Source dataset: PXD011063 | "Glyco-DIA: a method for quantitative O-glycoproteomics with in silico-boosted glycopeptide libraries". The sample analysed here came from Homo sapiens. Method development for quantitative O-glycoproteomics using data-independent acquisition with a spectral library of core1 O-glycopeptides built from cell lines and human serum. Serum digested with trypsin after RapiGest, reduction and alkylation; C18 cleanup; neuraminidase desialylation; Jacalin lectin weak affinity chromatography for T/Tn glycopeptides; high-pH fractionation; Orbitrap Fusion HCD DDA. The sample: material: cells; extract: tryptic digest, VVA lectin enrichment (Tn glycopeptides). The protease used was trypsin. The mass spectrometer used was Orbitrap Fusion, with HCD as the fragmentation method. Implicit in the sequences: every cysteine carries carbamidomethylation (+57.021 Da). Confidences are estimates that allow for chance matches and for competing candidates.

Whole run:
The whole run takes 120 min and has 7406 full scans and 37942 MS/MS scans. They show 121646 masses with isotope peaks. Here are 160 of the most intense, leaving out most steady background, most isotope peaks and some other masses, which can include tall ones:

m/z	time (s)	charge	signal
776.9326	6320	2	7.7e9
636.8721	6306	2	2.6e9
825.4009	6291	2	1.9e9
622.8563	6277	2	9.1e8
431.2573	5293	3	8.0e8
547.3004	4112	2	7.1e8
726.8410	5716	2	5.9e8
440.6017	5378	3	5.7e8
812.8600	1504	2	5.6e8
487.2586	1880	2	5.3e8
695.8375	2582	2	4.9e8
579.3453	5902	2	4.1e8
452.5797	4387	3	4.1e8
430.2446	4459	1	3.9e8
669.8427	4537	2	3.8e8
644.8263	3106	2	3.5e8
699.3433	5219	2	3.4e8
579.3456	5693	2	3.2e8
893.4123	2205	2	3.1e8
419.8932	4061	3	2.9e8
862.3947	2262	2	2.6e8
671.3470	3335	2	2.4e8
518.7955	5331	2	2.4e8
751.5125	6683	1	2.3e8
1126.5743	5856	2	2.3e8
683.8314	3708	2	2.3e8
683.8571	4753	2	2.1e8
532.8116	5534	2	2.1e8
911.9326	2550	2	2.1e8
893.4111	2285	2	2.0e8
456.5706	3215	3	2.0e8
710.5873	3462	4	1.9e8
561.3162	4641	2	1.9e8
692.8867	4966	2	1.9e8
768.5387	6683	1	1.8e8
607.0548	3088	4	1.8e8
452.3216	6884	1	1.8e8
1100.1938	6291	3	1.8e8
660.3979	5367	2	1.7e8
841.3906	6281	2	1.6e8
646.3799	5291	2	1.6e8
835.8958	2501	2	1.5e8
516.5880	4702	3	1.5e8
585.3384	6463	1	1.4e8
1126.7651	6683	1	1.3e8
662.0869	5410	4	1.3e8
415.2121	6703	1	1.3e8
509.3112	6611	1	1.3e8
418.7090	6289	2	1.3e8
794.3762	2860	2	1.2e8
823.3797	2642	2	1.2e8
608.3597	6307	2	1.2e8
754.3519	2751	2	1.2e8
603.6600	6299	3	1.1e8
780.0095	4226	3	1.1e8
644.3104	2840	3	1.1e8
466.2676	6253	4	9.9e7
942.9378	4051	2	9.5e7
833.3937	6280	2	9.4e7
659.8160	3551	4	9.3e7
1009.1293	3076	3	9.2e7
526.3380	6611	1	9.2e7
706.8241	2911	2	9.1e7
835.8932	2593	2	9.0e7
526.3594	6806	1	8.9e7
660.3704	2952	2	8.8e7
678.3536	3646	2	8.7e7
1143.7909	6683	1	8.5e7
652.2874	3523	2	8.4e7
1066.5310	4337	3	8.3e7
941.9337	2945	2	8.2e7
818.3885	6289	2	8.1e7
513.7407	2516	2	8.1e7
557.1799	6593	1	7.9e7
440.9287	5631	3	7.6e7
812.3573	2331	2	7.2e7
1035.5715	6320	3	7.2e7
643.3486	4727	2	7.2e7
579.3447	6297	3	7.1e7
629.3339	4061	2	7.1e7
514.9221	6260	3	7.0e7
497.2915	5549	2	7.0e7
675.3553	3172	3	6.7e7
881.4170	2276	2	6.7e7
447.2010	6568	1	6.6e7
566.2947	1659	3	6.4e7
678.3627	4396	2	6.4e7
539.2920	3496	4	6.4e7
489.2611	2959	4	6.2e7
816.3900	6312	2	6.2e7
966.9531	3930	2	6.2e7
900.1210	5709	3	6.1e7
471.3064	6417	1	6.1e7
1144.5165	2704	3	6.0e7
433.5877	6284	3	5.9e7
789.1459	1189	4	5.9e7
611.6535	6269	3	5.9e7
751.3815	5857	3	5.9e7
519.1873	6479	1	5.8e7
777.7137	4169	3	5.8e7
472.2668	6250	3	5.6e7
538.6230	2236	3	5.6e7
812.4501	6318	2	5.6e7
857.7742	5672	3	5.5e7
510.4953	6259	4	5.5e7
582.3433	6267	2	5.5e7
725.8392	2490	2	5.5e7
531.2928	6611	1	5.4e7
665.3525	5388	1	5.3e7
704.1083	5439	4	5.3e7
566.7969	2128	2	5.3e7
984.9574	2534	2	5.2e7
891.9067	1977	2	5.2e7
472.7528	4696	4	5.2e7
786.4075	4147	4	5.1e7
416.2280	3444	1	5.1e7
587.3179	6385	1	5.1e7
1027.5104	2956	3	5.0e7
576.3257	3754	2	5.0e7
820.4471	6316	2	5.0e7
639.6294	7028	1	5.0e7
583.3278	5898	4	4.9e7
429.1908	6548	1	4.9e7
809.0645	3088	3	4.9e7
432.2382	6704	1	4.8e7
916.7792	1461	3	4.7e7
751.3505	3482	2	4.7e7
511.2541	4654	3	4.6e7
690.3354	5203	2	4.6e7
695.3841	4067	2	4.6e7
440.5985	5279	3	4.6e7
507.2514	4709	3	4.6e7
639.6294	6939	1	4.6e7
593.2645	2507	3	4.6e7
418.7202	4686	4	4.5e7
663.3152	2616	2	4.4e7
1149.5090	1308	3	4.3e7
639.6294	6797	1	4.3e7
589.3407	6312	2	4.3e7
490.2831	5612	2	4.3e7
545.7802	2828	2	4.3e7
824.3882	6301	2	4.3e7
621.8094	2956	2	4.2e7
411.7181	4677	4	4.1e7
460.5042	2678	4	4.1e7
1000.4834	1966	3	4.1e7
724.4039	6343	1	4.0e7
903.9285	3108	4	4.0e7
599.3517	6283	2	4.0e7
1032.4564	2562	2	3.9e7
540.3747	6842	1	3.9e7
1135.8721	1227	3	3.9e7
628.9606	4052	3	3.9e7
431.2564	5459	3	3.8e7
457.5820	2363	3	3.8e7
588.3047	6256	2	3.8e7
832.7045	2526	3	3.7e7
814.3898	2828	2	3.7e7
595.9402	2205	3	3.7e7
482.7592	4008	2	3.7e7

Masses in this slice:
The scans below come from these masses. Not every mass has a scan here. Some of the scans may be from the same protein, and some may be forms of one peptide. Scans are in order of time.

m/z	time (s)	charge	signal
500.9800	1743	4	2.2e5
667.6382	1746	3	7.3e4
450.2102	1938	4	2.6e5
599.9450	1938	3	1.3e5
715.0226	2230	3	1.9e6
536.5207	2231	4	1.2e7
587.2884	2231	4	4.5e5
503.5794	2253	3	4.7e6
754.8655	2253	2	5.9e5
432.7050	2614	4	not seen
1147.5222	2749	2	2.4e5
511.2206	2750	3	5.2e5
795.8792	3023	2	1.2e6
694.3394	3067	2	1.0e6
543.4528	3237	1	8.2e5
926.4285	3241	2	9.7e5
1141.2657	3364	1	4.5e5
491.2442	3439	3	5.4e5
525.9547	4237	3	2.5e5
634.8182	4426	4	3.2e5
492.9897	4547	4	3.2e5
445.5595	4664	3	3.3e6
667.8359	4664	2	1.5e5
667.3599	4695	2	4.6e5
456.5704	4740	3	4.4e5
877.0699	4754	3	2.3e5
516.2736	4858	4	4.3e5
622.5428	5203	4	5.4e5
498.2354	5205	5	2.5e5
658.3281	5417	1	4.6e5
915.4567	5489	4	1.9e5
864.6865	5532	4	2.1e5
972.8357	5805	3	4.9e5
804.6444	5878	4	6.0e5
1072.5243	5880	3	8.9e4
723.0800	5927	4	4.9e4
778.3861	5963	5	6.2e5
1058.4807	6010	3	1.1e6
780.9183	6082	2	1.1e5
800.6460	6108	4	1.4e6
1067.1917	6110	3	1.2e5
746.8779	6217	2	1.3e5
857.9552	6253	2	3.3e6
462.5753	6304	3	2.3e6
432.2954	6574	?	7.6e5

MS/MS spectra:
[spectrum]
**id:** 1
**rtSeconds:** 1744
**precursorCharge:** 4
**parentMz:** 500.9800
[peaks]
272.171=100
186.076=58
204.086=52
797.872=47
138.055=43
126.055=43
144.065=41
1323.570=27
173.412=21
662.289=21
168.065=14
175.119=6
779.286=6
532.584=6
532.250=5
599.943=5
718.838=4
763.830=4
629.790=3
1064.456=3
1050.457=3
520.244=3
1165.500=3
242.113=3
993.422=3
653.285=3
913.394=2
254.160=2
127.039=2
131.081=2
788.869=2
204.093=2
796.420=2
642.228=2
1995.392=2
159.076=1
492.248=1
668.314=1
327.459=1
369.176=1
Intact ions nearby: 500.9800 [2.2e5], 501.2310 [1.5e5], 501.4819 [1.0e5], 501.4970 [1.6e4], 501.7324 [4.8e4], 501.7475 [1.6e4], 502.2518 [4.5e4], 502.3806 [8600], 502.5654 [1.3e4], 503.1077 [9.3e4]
Fragment ions: 131.081 -> a2 | 138.055 -> oxonium HexNAc fragment | 144.065 -> oxonium HexNAc fragment | 159.076 -> b2 | 168.065 -> oxonium HexNAc-2H2O | 175.119 -> y1 | 186.076 -> oxonium HexNAc-H2O | 204.086 -> oxonium HexNAc | 242.113 -> b3-H2O | 254.160 -> y2-H2O | 272.171 -> y2 | 532.250 -> Y0+++ | 532.584 -> Y0+++ M+1 | 599.943 -> Y1+++ | 653.285 -> b13-H2O++ | 662.289 -> b13++ | 668.314 -> y12++ | 718.838 -> y13++ | 797.872 -> Y0++ | 913.394 -> y8 | 1050.457 -> y9 | 1323.570 -> b13
Match: GTTATLHCGATHDPR with O-linked sugar of composition HexNAc2 (+406.159 Da); the site is not settled, strong

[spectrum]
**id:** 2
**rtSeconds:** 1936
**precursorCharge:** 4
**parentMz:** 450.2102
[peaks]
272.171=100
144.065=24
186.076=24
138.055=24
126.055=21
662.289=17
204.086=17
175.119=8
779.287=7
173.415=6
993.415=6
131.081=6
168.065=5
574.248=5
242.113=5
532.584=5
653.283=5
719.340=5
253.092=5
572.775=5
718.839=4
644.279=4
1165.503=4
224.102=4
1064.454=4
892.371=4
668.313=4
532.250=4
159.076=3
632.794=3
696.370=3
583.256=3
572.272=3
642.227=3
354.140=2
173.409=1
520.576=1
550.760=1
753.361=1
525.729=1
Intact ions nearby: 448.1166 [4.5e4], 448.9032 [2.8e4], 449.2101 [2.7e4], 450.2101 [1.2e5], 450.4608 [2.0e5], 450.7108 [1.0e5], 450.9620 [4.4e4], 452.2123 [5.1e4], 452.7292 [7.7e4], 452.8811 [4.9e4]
Fragment ions: 131.081 -> a2 | 138.055 -> oxonium HexNAc fragment | 144.065 -> oxonium HexNAc fragment | 159.076 -> b2 | 168.065 -> oxonium HexNAc-2H2O | 175.119 -> y1 | 186.076 -> oxonium HexNAc-H2O | 204.086 -> oxonium HexNAc | 242.113 -> b3-H2O | 253.092 -> HD internal | 272.171 -> y2 | 354.140 -> THD internal | 525.729 -> y9++ | 532.250 -> Y0+++ | 532.584 -> Y0+++ M+1 | 632.794 -> y11++ | 653.283 -> b13-H2O++ | 662.289 -> b13++ | 668.313 -> y12++ | 718.839 -> y13++ | 719.340 -> y13++ M+1 | 753.361 -> y7
Match: GTTATLHCGATHDPR with O-linked sugar of composition HexNAc1 (+203.079 Da) (unlocalised), strong

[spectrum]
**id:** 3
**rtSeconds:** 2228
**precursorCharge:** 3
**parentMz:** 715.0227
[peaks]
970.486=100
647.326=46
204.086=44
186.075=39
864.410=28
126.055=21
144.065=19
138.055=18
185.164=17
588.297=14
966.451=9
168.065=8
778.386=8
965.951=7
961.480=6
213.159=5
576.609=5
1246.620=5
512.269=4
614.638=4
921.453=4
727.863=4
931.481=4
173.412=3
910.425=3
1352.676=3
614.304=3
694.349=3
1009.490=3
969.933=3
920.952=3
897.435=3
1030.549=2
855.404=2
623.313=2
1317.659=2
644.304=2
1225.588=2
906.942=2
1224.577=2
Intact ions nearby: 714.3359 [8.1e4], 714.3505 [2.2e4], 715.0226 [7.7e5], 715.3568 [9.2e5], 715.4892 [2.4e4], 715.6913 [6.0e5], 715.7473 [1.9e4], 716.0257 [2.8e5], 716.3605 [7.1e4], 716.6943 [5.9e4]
Fragment ions: 138.055 -> oxonium HexNAc fragment | 144.065 -> oxonium HexNAc fragment | 168.065 -> oxonium HexNAc-2H2O | 185.164 -> a2 | 186.075 -> oxonium HexNAc-H2O | 204.086 -> oxonium HexNAc | 213.159 -> b2 | 576.609 -> y16+++ | 588.297 -> y5 | 614.304 -> y17+++ | 614.638 -> y17+++ M+1 | 623.313 -> b6 | 647.326 -> Y0+++ | 694.349 -> b7 | 727.863 -> y13++ | 778.386 -> y14++ | 855.404 -> y16-H2O++ | 864.410 -> y16++ | 897.435 -> b17++ | 910.425 -> b9 | 920.952 -> y17++ | 921.453 -> y17++ M+1 | 931.481 -> y8 | 970.486 -> Y0++ | 1009.490 -> b10 | 1030.549 -> y9 | 1224.577 -> b12 | 1225.588 -> b12 M+1 | 1246.620 -> y11 | 1317.659 -> y12 | 1352.676 -> b13
Match: VIGDTHASEVSQKPNTEK, carrying O-linked sugar of composition HexNAc1 (+203.079 Da) at an undetermined site, strong

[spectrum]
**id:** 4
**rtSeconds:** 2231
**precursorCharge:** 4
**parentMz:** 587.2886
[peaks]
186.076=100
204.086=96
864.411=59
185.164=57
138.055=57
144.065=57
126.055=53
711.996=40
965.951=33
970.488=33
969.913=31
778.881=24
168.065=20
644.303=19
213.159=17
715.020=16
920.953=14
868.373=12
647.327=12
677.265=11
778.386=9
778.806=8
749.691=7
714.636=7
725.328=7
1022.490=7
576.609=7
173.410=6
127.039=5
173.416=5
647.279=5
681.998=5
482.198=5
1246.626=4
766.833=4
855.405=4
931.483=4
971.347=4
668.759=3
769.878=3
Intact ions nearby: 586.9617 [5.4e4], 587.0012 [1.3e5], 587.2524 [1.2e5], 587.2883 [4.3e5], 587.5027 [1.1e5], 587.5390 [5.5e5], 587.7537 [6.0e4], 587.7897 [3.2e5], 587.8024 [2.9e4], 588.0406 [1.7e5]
Fragment ions: no ion series assigned
Match: not identified

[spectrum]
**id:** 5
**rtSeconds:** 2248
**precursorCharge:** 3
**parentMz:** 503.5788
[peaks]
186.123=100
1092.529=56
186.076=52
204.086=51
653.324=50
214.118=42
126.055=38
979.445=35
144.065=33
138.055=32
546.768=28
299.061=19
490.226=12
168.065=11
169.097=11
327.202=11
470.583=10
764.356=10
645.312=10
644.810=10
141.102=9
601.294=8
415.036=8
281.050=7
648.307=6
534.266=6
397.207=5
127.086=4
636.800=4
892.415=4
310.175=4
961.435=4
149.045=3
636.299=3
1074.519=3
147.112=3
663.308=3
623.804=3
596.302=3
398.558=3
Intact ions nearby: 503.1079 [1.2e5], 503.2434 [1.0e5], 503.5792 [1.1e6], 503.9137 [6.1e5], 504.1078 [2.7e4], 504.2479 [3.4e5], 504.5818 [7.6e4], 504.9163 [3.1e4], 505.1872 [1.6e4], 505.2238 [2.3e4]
Fragment ions: 138.055 -> oxonium HexNAc fragment | 144.065 -> oxonium HexNAc fragment | 147.112 -> y1 | 168.065 -> oxonium HexNAc-2H2O | 186.076 -> oxonium HexNAc-H2O | 186.123 -> a2 | 204.086 -> oxonium HexNAc | 214.118 -> b2 | 310.175 -> y2 | 327.202 -> b3 | 397.207 -> y3 | 490.226 -> y8++ | 534.266 -> y4 | 546.768 -> y9++ | 596.302 -> y10++ | 653.324 -> Y0++ | 663.308 -> y5 | 764.356 -> y6 | 892.415 -> y7 | 961.435 -> y8-H2O | 979.445 -> y8 | 1074.519 -> y9-H2O | 1092.529 -> y9
Match: NVISQTEHSYK with O-linked sugar of composition HexNAc1 (+203.079 Da); the site is not settled, strong

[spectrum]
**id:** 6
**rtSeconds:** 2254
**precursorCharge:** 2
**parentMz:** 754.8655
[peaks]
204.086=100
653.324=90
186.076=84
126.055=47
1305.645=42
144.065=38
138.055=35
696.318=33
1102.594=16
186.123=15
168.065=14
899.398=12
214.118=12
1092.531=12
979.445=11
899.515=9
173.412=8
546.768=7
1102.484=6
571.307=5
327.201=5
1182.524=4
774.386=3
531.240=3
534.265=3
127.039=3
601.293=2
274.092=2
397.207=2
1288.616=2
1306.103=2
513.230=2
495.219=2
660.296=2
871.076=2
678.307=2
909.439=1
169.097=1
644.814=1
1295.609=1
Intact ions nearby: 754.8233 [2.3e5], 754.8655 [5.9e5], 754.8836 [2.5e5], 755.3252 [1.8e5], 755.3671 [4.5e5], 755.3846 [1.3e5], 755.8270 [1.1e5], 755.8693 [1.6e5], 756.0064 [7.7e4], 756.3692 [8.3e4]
Fragment ions: 138.055 -> oxonium HexNAc fragment | 144.065 -> oxonium HexNAc fragment | 168.065 -> oxonium HexNAc-2H2O | 186.076 -> oxonium HexNAc-H2O | 186.123 -> a2 | 204.086 -> oxonium HexNAc | 214.118 -> b2 | 327.201 -> b3 | 397.207 -> y3 | 534.265 -> y4 | 546.768 -> y9++ | 653.324 -> Y0++ | 909.439 -> b8 | 979.445 -> y8 | 1092.531 -> y9 | 1305.645 -> Y0
Match: NVISQTEHSYK plus O-linked sugar of composition HexNAc1 (+203.079 Da), site not determined, strong

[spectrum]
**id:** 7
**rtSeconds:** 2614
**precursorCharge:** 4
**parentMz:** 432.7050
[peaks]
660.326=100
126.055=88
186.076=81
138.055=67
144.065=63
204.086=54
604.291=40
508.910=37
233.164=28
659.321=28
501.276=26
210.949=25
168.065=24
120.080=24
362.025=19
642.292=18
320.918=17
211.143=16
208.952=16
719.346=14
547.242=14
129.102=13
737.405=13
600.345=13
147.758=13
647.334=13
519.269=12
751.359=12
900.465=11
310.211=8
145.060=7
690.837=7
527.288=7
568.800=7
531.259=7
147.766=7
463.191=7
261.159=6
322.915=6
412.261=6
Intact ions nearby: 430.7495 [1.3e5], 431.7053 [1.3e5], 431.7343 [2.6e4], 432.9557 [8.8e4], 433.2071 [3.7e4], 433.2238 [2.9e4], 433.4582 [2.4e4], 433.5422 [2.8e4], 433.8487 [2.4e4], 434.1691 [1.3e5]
Fragment ions: 138.055 -> oxonium HexNAc fragment | 144.065 -> oxonium HexNAc fragment | 145.060 -> b2 | 168.065 -> oxonium HexNAc-2H2O | 186.076 -> oxonium HexNAc-H2O | 204.086 -> oxonium HexNAc | 463.191 -> b8++ | 501.276 -> y5 | 508.910 -> Y0+++ | 519.269 -> y9++ | 568.800 -> y10++ | 600.345 -> y6 | 690.837 -> y12++ | 719.346 -> y13++ | 737.405 -> y7 | 900.465 -> y8
Match: SGDEVHYHVTAGPR, carrying O-linked sugar of composition HexNAc1 (+203.079 Da) at an undetermined site, strong

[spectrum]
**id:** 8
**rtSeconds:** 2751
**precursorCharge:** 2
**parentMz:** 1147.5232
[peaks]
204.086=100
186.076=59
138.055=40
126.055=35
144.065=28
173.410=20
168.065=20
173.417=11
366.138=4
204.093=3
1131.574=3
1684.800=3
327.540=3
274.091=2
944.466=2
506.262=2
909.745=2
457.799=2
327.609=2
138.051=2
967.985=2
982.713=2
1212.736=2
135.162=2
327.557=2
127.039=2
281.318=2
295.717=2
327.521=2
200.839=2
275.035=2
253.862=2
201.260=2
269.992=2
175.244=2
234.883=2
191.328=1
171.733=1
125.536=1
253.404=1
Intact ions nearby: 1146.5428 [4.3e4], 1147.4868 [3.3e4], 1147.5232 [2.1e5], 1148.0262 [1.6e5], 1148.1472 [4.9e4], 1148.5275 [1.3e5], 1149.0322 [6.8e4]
Fragment ions: no ion series assigned
Match: no reliable match

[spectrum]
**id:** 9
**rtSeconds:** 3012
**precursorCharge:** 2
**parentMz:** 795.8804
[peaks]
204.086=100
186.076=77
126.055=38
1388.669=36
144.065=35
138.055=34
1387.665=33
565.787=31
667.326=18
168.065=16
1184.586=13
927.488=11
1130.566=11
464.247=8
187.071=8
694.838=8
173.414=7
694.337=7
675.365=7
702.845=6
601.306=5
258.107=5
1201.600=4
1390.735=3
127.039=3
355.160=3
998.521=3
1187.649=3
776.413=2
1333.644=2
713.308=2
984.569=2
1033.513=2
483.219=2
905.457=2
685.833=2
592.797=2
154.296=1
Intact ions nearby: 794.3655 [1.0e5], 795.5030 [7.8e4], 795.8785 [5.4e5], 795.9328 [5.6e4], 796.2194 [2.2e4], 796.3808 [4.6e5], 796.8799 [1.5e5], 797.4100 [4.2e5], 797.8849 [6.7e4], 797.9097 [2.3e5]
Fragment ions: 138.055 -> oxonium HexNAc fragment | 144.065 -> oxonium HexNAc fragment | 168.065 -> oxonium HexNAc-2H2O | 186.076 -> oxonium HexNAc-H2O | 187.071 -> b2 | 204.086 -> oxonium HexNAc | 258.107 -> b3 | 355.160 -> b4 | 464.247 -> y9++ | 483.219 -> b6 | 592.797 -> Y0++ | 694.337 -> Y1++ | 694.838 -> Y1++ M+1 | 713.308 -> b8 | 927.488 -> y9 | 998.521 -> y10 | 1184.586 -> Y0 | 1387.665 -> Y1 | 1388.669 -> Y1 M+1
Match: GEAPGAETPSLR, carrying O-linked sugar of composition HexNAc2 (+406.159 Da) at an undetermined site, strong

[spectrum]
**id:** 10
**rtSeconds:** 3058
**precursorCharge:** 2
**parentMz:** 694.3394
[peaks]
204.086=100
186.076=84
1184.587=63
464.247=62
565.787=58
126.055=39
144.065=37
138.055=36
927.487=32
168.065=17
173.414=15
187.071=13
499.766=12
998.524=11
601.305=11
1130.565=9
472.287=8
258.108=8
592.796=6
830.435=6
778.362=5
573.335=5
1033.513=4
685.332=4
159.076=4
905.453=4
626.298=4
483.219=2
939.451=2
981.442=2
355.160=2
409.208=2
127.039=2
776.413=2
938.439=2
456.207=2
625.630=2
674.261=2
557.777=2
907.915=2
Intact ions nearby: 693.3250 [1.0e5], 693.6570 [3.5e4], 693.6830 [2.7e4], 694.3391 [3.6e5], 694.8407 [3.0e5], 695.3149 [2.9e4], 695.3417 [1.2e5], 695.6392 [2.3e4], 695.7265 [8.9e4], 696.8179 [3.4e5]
Fragment ions: 138.055 -> oxonium HexNAc fragment | 144.065 -> oxonium HexNAc fragment | 159.076 -> a2 | 168.065 -> oxonium HexNAc-2H2O | 186.076 -> oxonium HexNAc-H2O | 187.071 -> b2 | 204.086 -> oxonium HexNAc | 258.108 -> b3 | 355.160 -> b4 | 456.207 -> PGAET internal | 464.247 -> y9++ | 472.287 -> y4 | 483.219 -> b6 | 499.766 -> y10++ | 573.335 -> y5 | 592.796 -> Y0++ | 830.435 -> y8 | 927.487 -> y9 | 998.524 -> y10 | 1184.587 -> Y0
Match: GEAPGAETPSLR + O-linked sugar of composition HexNAc1 (+203.079 Da) (site open), strong

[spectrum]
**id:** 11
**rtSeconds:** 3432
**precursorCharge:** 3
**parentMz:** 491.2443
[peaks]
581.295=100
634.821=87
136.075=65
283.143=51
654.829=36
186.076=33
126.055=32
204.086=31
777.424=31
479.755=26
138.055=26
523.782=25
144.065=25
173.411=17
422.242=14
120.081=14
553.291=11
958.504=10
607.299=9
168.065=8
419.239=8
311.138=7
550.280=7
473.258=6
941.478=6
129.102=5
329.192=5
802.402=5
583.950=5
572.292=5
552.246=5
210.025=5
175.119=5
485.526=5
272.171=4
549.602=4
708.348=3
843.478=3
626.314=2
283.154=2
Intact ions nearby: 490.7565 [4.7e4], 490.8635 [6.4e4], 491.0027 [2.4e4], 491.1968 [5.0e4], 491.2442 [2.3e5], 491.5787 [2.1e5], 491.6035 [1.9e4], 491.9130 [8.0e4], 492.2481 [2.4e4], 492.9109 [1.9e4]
Fragment ions: 120.081 -> immonium F | 136.075 -> immonium Y | 138.055 -> oxonium HexNAc fragment | 144.065 -> oxonium HexNAc fragment | 168.065 -> oxonium HexNAc-2H2O | 175.119 -> y1 | 186.076 -> oxonium HexNAc-H2O | 204.086 -> oxonium HexNAc | 283.143 -> a2 | 311.138 -> b2 | 329.192 -> y3 | 422.242 -> y8++ | 479.755 -> y9++ | 553.291 -> y10++ | 634.821 -> Y0++ | 843.478 -> y8 | 941.478 -> y9-NH3 | 958.504 -> y9
Match: YFDTAVSRPGR + O-linked sugar of composition HexNAc1 (+203.079 Da) (site open), strong

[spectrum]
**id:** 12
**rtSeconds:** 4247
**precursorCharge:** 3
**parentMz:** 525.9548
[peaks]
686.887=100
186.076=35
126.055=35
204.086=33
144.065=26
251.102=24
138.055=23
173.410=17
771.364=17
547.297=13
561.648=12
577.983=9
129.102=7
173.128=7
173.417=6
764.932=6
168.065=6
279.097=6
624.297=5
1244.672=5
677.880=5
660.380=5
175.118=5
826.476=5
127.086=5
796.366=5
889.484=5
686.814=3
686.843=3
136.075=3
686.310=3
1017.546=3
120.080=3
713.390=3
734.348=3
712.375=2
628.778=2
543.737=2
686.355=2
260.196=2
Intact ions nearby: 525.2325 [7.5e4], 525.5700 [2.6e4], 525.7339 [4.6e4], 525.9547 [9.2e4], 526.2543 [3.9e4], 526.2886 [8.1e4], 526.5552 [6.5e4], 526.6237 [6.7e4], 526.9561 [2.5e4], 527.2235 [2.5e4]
Fragment ions: 120.080 -> immonium F | 138.055 -> oxonium HexNAc fragment | 144.065 -> oxonium HexNAc fragment | 168.065 -> oxonium HexNAc-2H2O | 175.118 -> y1 | 186.076 -> oxonium HexNAc-H2O | 204.086 -> oxonium HexNAc | 547.297 -> y4 | 660.380 -> y5 | 686.887 -> Y0++ | 713.390 -> b7 | 826.476 -> b8 | 889.484 -> y7 | 1017.546 -> y8 | 1244.672 -> y11
Match: KGGIQT[+203.0794]QLPFQR, strong

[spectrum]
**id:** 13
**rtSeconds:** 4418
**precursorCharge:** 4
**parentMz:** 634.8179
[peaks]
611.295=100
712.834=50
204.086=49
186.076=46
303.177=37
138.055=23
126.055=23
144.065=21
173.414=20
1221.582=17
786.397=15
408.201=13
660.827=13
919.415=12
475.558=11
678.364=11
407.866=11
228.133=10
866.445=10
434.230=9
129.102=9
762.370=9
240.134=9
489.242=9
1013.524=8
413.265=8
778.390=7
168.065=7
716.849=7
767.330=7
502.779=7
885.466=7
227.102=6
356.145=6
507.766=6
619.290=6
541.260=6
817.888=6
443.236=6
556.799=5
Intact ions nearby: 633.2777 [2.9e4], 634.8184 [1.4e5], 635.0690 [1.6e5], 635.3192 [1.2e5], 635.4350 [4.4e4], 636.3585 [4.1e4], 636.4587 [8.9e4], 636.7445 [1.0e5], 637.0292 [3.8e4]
Fragment ions: no ion series assigned
Match: unidentified

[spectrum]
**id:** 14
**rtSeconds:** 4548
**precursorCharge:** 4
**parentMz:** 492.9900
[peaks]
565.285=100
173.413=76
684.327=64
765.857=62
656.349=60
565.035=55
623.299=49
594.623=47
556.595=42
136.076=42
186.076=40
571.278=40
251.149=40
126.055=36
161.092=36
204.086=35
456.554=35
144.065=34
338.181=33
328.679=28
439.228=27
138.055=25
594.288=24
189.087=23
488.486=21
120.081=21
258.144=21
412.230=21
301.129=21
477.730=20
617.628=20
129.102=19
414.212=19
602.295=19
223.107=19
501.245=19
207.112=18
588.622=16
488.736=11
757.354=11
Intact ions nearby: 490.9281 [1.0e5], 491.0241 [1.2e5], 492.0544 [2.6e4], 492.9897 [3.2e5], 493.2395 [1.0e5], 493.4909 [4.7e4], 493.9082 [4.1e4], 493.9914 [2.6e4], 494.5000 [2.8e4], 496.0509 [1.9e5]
Fragment ions: 120.081 -> immonium F | 129.102 -> y1-H2O | 136.076 -> immonium Y | 161.092 -> a2 | 189.087 -> b2 | 251.149 -> LH internal | 258.144 -> y2-NH3 | 301.129 -> HY internal | 328.679 -> y5++ | 338.181 -> SLH internal | 412.230 -> y3 | 414.212 -> LHY internal | 439.228 -> b4 | 456.554 -> y11+++ | 488.486 -> parent-H2O++++ | 488.736 -> parent-NH3++++ | 501.245 -> SLHY internal | 556.595 -> y13+++ | 571.278 -> y9++ | 594.288 -> y14+++ | 594.623 -> y14+++ M+1 | 602.295 -> b5 | 623.299 -> y15+++ | 656.349 -> y5 | 684.327 -> y11++ | 765.857 -> y12++
Match: TSLHYPESFNHPFHQK, very strong

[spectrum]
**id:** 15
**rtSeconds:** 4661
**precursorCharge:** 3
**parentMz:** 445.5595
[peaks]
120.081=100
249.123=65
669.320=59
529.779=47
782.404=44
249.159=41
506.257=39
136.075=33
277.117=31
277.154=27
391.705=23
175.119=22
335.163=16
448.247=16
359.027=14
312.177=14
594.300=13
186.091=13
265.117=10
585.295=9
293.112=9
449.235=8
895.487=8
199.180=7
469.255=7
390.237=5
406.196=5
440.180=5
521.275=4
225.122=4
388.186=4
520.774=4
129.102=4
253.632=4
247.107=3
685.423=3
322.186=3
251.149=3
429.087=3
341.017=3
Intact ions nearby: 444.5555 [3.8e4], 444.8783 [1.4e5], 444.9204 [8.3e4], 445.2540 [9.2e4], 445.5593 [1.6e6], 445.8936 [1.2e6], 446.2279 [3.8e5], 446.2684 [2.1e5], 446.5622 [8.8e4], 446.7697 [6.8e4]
Fragment ions: 120.081 -> immonium F | 136.075 -> immonium Y | 175.119 -> y1 | 225.122 -> y3++ | 249.123 -> a2 | 249.159 -> YL-CO internal | 253.632 -> y4++ | 265.117 -> EY-CO internal | 277.117 -> b2 | 277.154 -> YL internal | 293.112 -> EY internal | 312.177 -> y2 | 335.163 -> y5++ | 388.186 -> EYL-H2O internal | 390.237 -> YLL internal | 391.705 -> y6++ | 406.196 -> EYL internal | 440.180 -> b3 | 448.247 -> y7++ | 449.235 -> y3 | 506.257 -> y4 | 529.779 -> y8++ | 585.295 -> y9-H2O++ | 594.300 -> y9++ | 669.320 -> y5 | 782.404 -> y6 | 895.487 -> y7
Match: FEYLLYGHHR, very strong

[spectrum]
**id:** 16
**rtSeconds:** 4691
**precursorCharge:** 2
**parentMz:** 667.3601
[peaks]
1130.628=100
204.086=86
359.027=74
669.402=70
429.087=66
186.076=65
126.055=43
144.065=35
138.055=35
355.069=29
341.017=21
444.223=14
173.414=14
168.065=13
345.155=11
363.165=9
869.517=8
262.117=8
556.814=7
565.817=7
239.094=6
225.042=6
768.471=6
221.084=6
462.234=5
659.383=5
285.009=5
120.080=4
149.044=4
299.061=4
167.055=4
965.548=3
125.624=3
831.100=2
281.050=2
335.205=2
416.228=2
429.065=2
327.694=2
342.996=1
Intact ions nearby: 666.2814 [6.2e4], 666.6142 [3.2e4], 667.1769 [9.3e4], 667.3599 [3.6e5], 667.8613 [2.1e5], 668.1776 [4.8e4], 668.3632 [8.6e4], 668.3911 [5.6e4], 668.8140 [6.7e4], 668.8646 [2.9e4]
Fragment ions: no ion series assigned
Match: not identified

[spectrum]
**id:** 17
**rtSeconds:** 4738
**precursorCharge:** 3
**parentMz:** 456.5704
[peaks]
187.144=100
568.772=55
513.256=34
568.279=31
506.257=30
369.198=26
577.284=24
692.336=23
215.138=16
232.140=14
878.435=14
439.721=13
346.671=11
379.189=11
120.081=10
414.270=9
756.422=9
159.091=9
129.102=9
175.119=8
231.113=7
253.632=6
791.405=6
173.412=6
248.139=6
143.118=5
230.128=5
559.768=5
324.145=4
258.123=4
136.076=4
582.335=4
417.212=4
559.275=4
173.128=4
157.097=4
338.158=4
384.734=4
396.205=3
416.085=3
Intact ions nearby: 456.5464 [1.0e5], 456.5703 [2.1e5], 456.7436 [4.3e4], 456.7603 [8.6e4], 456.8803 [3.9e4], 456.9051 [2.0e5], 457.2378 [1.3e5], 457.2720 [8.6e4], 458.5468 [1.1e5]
Fragment ions: 120.081 -> immonium F | 159.091 -> immonium W | 175.119 -> y1 | 187.144 -> a2 | 215.138 -> b2 | 232.140 -> y2 | 253.632 -> y4++ | 324.145 -> WH internal | 338.158 -> y5-NH3++ | 346.671 -> y5++ | 369.198 -> y3 | 396.205 -> y6++ | 439.721 -> y7++ | 506.257 -> y4 | 513.256 -> y8++ | 568.279 -> y9-H2O++ | 568.772 -> y9-NH3++ | 577.284 -> y9++ | 692.336 -> y5 | 791.405 -> y6 | 878.435 -> y7
Match: TLQFSVWHHGR, very strong

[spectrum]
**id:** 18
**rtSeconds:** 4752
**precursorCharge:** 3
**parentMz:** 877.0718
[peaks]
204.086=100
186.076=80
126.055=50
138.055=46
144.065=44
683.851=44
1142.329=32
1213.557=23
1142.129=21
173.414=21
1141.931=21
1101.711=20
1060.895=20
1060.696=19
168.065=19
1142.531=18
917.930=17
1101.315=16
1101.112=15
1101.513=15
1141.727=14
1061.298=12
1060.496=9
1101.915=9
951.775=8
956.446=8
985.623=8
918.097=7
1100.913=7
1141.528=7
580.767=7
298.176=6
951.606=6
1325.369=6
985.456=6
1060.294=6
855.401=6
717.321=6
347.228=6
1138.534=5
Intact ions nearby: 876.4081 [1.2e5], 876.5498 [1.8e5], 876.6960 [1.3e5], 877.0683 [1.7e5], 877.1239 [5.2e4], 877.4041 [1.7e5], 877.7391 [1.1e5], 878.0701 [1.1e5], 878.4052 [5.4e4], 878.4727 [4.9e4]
Fragment ions: no ion series assigned
Match: not identified

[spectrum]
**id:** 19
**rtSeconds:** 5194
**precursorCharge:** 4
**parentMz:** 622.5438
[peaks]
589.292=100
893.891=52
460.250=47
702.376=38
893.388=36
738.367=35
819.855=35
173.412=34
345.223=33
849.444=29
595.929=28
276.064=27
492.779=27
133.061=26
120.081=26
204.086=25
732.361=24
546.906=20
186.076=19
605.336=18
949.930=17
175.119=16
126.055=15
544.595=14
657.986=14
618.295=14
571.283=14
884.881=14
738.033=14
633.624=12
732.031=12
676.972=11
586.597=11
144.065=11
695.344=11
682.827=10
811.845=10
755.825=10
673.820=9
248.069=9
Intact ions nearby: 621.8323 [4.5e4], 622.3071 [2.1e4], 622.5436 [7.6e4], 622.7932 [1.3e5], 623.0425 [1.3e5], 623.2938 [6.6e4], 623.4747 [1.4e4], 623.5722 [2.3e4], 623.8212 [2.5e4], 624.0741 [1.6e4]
Fragment ions: 120.081 -> immonium F | 175.119 -> y1 | 248.069 -> a2 | 276.064 -> b2 | 345.223 -> y3 | 460.250 -> y4 | 546.906 -> b13+++ | 571.283 -> y5-H2O | 589.292 -> y5 | 595.929 -> b14+++ | 633.624 -> b15+++ | 695.344 -> y17+++ | 702.376 -> y6 | 738.033 -> y18+++ | 738.367 -> y18+++ M+1 | 755.825 -> b12++ | 819.855 -> b13++ | 849.444 -> y7 | 884.881 -> b14-NH3++ | 893.388 -> b14++ | 893.891 -> b14++ M+1 | 949.930 -> b15++
Match: DCQLNAHKDHQYQFLEDAVR, strong

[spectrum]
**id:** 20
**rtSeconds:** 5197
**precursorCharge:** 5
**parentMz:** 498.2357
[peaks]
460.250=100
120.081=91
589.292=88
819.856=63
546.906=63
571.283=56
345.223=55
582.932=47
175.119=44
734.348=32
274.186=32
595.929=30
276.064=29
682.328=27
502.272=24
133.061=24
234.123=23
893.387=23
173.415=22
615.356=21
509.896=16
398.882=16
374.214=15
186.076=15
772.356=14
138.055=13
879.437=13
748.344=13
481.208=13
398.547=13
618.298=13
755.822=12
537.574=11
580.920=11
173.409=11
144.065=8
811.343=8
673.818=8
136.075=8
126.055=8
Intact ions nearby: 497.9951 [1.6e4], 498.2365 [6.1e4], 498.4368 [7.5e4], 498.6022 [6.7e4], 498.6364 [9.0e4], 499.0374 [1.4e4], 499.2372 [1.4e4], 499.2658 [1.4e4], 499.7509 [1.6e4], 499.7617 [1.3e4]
The same neutral mass as scan 19, at another charge and at about the same time. Recurring here: scan 19's b13++, b13+++, b14++, b14+++, y1, y3, y4 and y5.
Fragment ions: 120.081 -> immonium F | 136.075 -> immonium Y | 175.119 -> y1 | 274.186 -> y2 | 276.064 -> b2 | 345.223 -> y3 | 460.250 -> y4 | 546.906 -> b13+++ | 571.283 -> y5-H2O | 589.292 -> y5 | 595.929 -> b14+++ | 755.822 -> b12++ | 811.343 -> b13-NH3++ | 819.856 -> b13++ | 893.387 -> b14++
Match: DCQLNAHKDHQYQFLEDAVR, strong

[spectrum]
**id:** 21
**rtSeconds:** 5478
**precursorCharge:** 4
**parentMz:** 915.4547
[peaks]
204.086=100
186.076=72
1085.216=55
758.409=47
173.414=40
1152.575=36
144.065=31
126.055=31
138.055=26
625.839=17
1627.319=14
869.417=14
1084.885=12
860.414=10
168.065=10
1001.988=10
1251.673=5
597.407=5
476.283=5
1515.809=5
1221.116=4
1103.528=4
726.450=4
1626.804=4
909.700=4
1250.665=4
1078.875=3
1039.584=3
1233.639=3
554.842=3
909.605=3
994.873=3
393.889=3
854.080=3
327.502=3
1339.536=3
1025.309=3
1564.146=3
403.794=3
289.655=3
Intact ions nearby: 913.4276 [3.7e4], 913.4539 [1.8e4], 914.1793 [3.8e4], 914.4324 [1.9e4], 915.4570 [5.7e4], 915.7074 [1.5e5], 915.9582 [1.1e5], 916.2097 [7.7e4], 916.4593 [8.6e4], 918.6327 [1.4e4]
Fragment ions: no ion series assigned
Match: no reliable match

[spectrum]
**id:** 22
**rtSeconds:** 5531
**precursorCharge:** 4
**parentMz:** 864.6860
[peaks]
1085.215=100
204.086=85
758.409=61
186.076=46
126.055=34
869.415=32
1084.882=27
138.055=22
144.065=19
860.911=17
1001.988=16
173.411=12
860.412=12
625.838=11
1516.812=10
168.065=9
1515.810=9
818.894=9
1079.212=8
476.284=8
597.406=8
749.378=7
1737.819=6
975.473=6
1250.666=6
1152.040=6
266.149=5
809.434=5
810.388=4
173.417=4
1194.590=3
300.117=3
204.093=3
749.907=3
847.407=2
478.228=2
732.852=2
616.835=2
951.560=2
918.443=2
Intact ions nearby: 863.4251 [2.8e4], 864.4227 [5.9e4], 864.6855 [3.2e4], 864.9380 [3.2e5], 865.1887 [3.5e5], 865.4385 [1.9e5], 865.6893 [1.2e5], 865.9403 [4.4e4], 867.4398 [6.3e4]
Fragment ions: no ion series assigned
Match: no reliable match

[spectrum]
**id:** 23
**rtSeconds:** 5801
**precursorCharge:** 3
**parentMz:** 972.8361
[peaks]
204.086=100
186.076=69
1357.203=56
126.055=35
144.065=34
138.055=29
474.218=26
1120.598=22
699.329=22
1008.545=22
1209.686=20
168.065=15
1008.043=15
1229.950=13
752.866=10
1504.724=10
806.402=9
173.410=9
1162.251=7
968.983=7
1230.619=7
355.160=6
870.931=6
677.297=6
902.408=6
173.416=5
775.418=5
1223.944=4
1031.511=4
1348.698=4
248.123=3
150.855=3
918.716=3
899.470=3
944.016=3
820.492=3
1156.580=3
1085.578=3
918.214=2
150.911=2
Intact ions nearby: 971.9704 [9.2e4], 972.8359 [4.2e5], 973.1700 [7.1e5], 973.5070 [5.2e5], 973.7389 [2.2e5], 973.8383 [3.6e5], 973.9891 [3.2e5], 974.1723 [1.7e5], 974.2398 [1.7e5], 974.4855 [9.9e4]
Fragment ions: no ion series assigned
Match: no reliable match

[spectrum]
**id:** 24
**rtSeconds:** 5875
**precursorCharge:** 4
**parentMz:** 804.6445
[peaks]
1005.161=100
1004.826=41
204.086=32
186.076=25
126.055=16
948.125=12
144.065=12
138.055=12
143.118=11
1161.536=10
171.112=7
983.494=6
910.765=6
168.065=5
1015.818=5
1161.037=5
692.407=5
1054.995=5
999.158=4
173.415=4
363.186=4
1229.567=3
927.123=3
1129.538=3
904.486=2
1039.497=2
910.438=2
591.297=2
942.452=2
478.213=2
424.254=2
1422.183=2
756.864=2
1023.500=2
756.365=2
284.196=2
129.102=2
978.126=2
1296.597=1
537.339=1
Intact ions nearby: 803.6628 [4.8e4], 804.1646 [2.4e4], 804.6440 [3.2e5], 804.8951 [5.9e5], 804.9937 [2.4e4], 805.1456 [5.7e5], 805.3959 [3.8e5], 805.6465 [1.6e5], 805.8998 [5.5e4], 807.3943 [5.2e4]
Fragment ions: 129.102 -> y1-H2O | 138.055 -> oxonium HexNAc fragment | 143.118 -> a2 | 144.065 -> oxonium HexNAc fragment | 168.065 -> oxonium HexNAc-2H2O | 171.112 -> b2 | 186.076 -> oxonium HexNAc-H2O | 204.086 -> oxonium HexNAc | 284.196 -> b3 | 363.186 -> y3 | 424.254 -> b5-H2O | 478.213 -> y4 | 537.339 -> b6-H2O | 591.297 -> y5 | 692.407 -> b7 | 756.365 -> y13++ | 756.864 -> y13++ M+1 | 904.486 -> b9 | 910.438 -> y24+++ | 910.765 -> y24+++ M+1 | 948.125 -> y25+++ | 1004.826 -> Y0+++ | 1005.161 -> Y0+++ M+1 | 1039.497 -> y9 | 1054.995 -> y18++ | 1161.037 -> y20++ | 1161.536 -> y20++ M+1 | 1229.567 -> y21++ | 1296.597 -> y11
Match: AVLGTIHPDPEIEESKQETSM[+15.9949]ILDSEK with O-linked sugar of composition HexNAc1 (+203.079 Da) (unlocalised), strong

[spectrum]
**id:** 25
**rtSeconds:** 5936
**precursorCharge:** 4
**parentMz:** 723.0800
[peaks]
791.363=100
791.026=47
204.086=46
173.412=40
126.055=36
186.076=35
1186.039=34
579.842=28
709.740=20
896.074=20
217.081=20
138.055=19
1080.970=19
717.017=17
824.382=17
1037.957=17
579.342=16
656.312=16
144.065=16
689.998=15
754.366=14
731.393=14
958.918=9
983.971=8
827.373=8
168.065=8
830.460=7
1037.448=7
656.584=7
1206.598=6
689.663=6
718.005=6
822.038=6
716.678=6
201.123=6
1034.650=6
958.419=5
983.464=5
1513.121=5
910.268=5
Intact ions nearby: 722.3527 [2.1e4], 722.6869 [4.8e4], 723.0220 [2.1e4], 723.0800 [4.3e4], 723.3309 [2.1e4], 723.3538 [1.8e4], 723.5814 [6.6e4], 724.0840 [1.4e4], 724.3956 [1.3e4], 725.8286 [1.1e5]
Fragment ions: no ion series assigned
Match: no peptide assigned

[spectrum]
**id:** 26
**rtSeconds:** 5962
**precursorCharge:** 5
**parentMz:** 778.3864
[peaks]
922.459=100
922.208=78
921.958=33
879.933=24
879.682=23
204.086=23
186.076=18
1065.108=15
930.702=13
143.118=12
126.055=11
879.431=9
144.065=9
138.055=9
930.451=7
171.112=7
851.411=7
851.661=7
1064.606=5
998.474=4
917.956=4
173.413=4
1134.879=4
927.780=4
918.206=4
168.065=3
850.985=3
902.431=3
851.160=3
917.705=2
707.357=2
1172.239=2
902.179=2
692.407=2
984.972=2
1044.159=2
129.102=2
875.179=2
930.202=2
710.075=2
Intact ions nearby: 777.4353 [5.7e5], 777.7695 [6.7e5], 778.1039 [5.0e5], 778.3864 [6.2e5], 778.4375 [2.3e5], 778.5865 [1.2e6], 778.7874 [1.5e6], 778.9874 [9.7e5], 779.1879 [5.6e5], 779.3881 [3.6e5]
Fragment ions: no ion series assigned
Match: unknown

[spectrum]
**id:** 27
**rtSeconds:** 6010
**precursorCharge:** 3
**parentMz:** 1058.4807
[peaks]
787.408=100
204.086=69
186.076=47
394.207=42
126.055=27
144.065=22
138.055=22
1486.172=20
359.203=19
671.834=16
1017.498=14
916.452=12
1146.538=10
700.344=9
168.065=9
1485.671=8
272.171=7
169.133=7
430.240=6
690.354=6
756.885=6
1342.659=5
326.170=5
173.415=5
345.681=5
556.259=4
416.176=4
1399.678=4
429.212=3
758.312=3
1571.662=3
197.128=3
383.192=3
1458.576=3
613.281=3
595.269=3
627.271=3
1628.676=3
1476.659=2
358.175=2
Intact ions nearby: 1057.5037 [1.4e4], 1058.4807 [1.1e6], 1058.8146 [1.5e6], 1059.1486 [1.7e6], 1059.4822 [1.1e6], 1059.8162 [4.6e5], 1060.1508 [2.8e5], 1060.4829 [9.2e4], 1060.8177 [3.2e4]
Fragment ions: 138.055 -> oxonium HexNAc fragment | 144.065 -> oxonium HexNAc fragment | 168.065 -> oxonium HexNAc-2H2O | 169.133 -> PV-CO internal | 186.076 -> oxonium HexNAc-H2O | 197.128 -> PV internal | 204.086 -> oxonium HexNAc | 272.171 -> y2 | 326.170 -> PVE internal | 345.681 -> y6++ | 358.175 -> PPY internal | 359.203 -> y3 | 383.192 -> DLGP internal | 394.207 -> y7++ | 416.176 -> b5 | 429.212 -> PPYA internal | 430.240 -> y4 | 556.259 -> PVETE internal | 627.271 -> b7 | 671.834 -> y12++ | 690.354 -> y6 | 700.344 -> y13++ | 756.885 -> y14++ | 758.312 -> b8 | 787.408 -> y7 | 916.452 -> y8 | 1017.498 -> y9 | 1146.538 -> y10 | 1342.659 -> y12 | 1399.678 -> y13 | 1458.576 -> b15 | 1485.671 -> Y0++ | 1486.172 -> Y0++ M+1 | 1571.662 -> b16 | 1628.676 -> b17
Match: AAGTDPNMADNGDLDLGPVETEPPYASPR plus O-linked sugar of composition HexNAc1 (+203.079 Da), site not determined, strong

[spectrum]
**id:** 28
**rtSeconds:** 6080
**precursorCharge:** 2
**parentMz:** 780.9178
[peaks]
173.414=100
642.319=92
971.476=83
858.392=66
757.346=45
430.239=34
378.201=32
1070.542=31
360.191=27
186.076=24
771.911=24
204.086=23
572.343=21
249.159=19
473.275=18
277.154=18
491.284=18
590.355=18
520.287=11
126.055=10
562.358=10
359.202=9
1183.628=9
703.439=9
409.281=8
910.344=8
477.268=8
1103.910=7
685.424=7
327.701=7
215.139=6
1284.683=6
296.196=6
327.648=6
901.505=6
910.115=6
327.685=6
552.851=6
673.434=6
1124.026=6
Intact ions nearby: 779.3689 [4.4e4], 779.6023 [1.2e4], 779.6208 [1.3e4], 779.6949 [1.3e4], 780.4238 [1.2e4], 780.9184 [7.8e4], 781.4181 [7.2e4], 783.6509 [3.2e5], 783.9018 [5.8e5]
Fragment ions: 215.139 -> TL internal | 249.159 -> a2 | 277.154 -> b2 | 359.202 -> y3 | 360.191 -> b3-H2O | 378.201 -> b3 | 430.239 -> y4 | 473.275 -> b4-H2O | 477.268 -> YTLV internal | 491.284 -> b4 | 562.358 -> a5 | 572.343 -> b5-H2O | 590.355 -> b5 | 642.319 -> y6 | 685.424 -> b6-H2O | 703.439 -> b6 | 757.346 -> y7 | 771.911 -> parent-H2O++ | 858.392 -> y8 | 901.505 -> b8-H2O | 971.476 -> y9 | 1070.542 -> y10 | 1183.628 -> y11 | 1284.683 -> y12
Match: LYTLVLTDPDAPSR, very strong

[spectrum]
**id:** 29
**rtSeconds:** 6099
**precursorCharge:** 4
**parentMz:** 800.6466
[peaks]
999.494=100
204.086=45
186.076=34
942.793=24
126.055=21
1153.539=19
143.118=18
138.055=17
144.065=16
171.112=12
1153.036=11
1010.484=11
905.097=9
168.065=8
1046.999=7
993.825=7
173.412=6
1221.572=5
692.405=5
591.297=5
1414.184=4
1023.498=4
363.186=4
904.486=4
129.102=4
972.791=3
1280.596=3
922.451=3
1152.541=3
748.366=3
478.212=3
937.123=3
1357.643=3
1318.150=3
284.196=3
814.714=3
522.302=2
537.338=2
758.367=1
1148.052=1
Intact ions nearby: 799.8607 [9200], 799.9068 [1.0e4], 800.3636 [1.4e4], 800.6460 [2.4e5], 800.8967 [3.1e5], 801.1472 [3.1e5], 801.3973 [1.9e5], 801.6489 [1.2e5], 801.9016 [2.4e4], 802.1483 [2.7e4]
Fragment ions: 129.102 -> y1-H2O | 138.055 -> oxonium HexNAc fragment | 143.118 -> a2 | 144.065 -> oxonium HexNAc fragment | 168.065 -> oxonium HexNAc-2H2O | 171.112 -> b2 | 186.076 -> oxonium HexNAc-H2O | 204.086 -> oxonium HexNAc | 284.196 -> b3 | 363.186 -> y3 | 478.212 -> y4 | 537.338 -> b6-H2O | 591.297 -> y5 | 692.405 -> b7 | 748.366 -> y13++ | 814.714 -> y21+++ | 904.486 -> b9 | 905.097 -> y24+++ | 922.451 -> y8 | 942.793 -> y25+++ | 999.494 -> Y0+++ | 1023.498 -> y9 | 1046.999 -> y18++ | 1152.541 -> y10 | 1153.036 -> y20++ | 1153.539 -> y20++ M+1 | 1221.572 -> y21++ | 1280.596 -> y11
Match: AVLGTIHPDPEIEESKQETSMILDSEK with O-linked sugar of composition HexNAc1 (+203.079 Da) (unlocalised), strong

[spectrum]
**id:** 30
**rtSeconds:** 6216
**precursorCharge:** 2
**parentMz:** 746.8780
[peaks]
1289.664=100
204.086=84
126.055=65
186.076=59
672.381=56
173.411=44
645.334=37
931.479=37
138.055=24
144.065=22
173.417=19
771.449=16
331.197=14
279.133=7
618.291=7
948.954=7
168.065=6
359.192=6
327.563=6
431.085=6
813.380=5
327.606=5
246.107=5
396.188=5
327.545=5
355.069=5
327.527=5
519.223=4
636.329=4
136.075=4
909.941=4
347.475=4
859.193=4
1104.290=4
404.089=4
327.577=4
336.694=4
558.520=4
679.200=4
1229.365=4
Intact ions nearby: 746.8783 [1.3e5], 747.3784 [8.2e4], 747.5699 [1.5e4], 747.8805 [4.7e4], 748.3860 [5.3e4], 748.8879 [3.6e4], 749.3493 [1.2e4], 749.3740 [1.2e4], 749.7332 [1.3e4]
Fragment ions: 138.055 -> oxonium HexNAc fragment | 144.065 -> oxonium HexNAc fragment | 168.065 -> oxonium HexNAc-2H2O | 186.076 -> oxonium HexNAc-H2O | 204.086 -> oxonium HexNAc | 246.107 -> b3 | 331.197 -> a4 | 336.694 -> y5++ | 359.192 -> b4 | 519.223 -> b5 | 618.291 -> b6 | 645.334 -> Y0++ | 672.381 -> y5 | 771.449 -> y6 | 931.479 -> y7 | 1289.664 -> Y0
Match: TSGLCVPLTWR and O-linked sugar of composition HexNAc1 (+203.079 Da), position not fixed by the fragments, strong

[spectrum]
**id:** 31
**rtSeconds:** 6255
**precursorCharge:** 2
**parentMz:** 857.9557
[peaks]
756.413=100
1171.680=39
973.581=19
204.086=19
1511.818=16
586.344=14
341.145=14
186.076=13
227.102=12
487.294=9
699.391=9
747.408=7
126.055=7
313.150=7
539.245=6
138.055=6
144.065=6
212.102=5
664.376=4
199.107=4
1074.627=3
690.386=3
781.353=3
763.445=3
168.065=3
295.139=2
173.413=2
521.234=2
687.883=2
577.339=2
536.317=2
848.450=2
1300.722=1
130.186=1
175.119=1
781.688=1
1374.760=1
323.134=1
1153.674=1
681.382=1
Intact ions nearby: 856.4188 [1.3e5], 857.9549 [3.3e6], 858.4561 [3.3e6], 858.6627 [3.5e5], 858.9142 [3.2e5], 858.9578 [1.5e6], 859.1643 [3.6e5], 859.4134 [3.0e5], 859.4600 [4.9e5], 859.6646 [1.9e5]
Fragment ions: 138.055 -> oxonium HexNAc fragment | 144.065 -> oxonium HexNAc fragment | 168.065 -> oxonium HexNAc-2H2O | 175.119 -> y1 | 186.076 -> oxonium HexNAc-H2O | 199.107 -> PT internal | 204.086 -> oxonium HexNAc | 212.102 -> b3 | 227.102 -> PE internal | 313.150 -> a4 | 323.134 -> b4-H2O | 341.145 -> b4 | 487.294 -> y8++ | 521.234 -> b6-H2O | 536.317 -> y4 | 539.245 -> b6 | 577.339 -> y10-H2O++ | 586.344 -> y10++ | 664.376 -> y5 | 690.386 -> y12-H2O++ | 699.391 -> y12++ | 756.413 -> Y0++ | 763.445 -> y6 | 848.450 -> b9 | 973.581 -> y8 | 1074.627 -> y9 | 1153.674 -> y10-H2O | 1171.680 -> y10 | 1300.722 -> y11 | 1511.818 -> Y0
Match: GGPEPTPLVQTFLR + O-linked sugar of composition HexNAc1 (+203.079 Da) (site open), strong

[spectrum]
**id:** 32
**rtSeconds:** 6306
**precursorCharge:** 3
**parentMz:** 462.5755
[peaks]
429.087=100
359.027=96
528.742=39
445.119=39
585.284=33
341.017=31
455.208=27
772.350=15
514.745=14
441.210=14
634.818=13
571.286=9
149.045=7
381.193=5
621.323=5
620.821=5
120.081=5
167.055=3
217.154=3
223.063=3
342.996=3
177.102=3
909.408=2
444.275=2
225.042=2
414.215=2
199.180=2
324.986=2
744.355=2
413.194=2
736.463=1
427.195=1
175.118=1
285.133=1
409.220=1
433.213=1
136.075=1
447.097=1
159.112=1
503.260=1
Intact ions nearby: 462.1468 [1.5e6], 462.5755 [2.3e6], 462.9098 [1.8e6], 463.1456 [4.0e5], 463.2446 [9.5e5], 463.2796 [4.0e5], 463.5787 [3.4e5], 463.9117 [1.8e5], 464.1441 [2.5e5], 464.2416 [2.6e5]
Fragment ions: 120.081 -> immonium F | 136.075 -> immonium Y | 217.154 -> y2 | 455.208 -> b6++ | 528.742 -> b7++ | 585.284 -> b8++ | 634.818 -> b9++ | 744.355 -> a5 | 772.350 -> b5 | 909.408 -> b6
Match: YREWHHFLVV, very strong

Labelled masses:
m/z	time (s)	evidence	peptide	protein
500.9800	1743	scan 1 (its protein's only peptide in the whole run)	GTTATLHCGATHDPR + O-linked sugar of composition HexNAc2 (+406.159 Da) (site open)	SDK1 (rests on one peptide)
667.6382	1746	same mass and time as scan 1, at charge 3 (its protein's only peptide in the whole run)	GTTATLHCGATHDPR plus O-linked sugar of composition HexNAc2 (+406.159 Da), site not determined	SDK1 (rests on one peptide)
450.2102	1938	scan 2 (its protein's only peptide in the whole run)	GTTATLHCGATHDPR, carrying O-linked sugar of composition HexNAc1 (+203.079 Da) at an undetermined site	SDK1 (rests on one peptide)
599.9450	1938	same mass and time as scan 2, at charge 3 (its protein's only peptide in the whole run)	GTTATLHCGATHDPR with O-linked sugar of composition HexNAc1 (+203.079 Da); the site is not settled	SDK1 (rests on one peptide)
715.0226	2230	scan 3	VIGDTHASEVSQKPNTEK plus O-linked sugar of composition HexNAc1 (+203.079 Da), site not determined	MIA3
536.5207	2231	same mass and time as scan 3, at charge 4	VIGDTHASEVSQKPNTEK + O-linked sugar of composition HexNAc1 (+203.079 Da) (site open)	MIA3
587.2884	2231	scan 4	not assigned	-
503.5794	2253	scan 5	NVISQTEHSYK plus O-linked sugar of composition HexNAc1 (+203.079 Da), site not determined	EXTL3
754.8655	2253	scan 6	NVISQTEHSYK and O-linked sugar of composition HexNAc1 (+203.079 Da), position not fixed by the fragments	EXTL3
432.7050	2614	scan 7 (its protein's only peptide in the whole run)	SGDEVHYHVTAGPR and O-linked sugar of composition HexNAc1 (+203.079 Da), position not fixed by the fragments	CSPG4 (rests on one peptide)
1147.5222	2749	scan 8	not assigned	-
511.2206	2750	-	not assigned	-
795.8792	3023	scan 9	GEAPGAETPSLR, carrying O-linked sugar of composition HexNAc2 (+406.159 Da) at an undetermined site	TMUB1
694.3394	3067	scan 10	GEAPGAETPSLR with O-linked sugar of composition HexNAc1 (+203.079 Da) (unlocalised)	TMUB1
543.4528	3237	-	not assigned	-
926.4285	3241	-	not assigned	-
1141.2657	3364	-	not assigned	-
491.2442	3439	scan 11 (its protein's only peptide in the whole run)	YFDTAVSRPGR and O-linked sugar of composition HexNAc1 (+203.079 Da), position not fixed by the fragments	HLA-C (rests on one peptide)
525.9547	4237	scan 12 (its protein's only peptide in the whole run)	KGGIQT[+203.0794]QLPFQR	ANOS1 (rests on one peptide)
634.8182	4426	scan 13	not assigned	-
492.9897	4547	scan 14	TSLHYPESFNHPFHQK	TRAPPC8
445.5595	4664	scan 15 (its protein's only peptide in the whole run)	FEYLLYGHHR	ZBTB14 (rests on one peptide)
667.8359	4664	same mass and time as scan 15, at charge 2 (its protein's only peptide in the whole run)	FEYLLYGHHR	ZBTB14 (rests on one peptide)
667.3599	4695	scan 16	not assigned	-
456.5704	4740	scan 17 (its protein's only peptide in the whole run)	TLQFSVWHHGR	SYTL4 (rests on one peptide)
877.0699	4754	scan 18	not assigned	-
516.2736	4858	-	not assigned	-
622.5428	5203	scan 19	DCQLNAHKDHQYQFLEDAVR	TRIM28
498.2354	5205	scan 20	DCQLNAHKDHQYQFLEDAVR	TRIM28
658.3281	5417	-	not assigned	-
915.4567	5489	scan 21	not assigned	-
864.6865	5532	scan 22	not assigned	-
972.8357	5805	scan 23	not assigned	-
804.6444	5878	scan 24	AVLGTIHPDPEIEESKQETSM[+15.9949]ILDSEK, carrying O-linked sugar of composition HexNAc1 (+203.079 Da) at an undetermined site	MIA3
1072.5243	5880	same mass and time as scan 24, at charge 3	AVLGTIHPDPEIEESKQETSM[+15.9949]ILDSEK, carrying O-linked sugar of composition HexNAc1 (+203.079 Da) at an undetermined site	MIA3
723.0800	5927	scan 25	not assigned	-
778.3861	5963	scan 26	not assigned	-
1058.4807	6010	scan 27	AAGTDPNMADNGDLDLGPVETEPPYASPR, carrying O-linked sugar of composition HexNAc1 (+203.079 Da) at an undetermined site	EXTL3
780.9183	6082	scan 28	LYTLVLTDPDAPSR	PEBP1
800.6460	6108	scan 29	AVLGTIHPDPEIEESKQETSMILDSEK with O-linked sugar of composition HexNAc1 (+203.079 Da); the site is not settled	MIA3
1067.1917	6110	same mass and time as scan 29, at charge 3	AVLGTIHPDPEIEESKQETSMILDSEK + O-linked sugar of composition HexNAc1 (+203.079 Da) (site open)	MIA3
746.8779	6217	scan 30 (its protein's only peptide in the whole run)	TSGLCVPLTWR + O-linked sugar of composition HexNAc1 (+203.079 Da) (site open)	CD320 (rests on one peptide)
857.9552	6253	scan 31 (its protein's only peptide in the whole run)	GGPEPTPLVQTFLR with O-linked sugar of composition HexNAc1 (+203.079 Da); the site is not settled	GGCX (rests on one peptide)
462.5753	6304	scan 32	YREWHHFLVV	PEBP1
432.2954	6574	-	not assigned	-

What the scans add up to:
- Scans 3, 24 and 29: 2 peptides of Transport and Golgi organization protein 1 homolog (MIA3, Q5JRA6). These scans cover residues 764-790 and 1089-1106 of its 1907 residues.
- Scans 5, 6 and 27: 2 peptides of Exostosin-like 3 (EXTL3, O43909). These scans cover residues 133-143 and 560-588 of its 919 residues.
- Scans 28 and 32: 2 peptides of Phosphatidylethanolamine-binding protein 1 (PEBP1, P30086). These scans cover residues 63-76 and 81-90 of its 187 residues.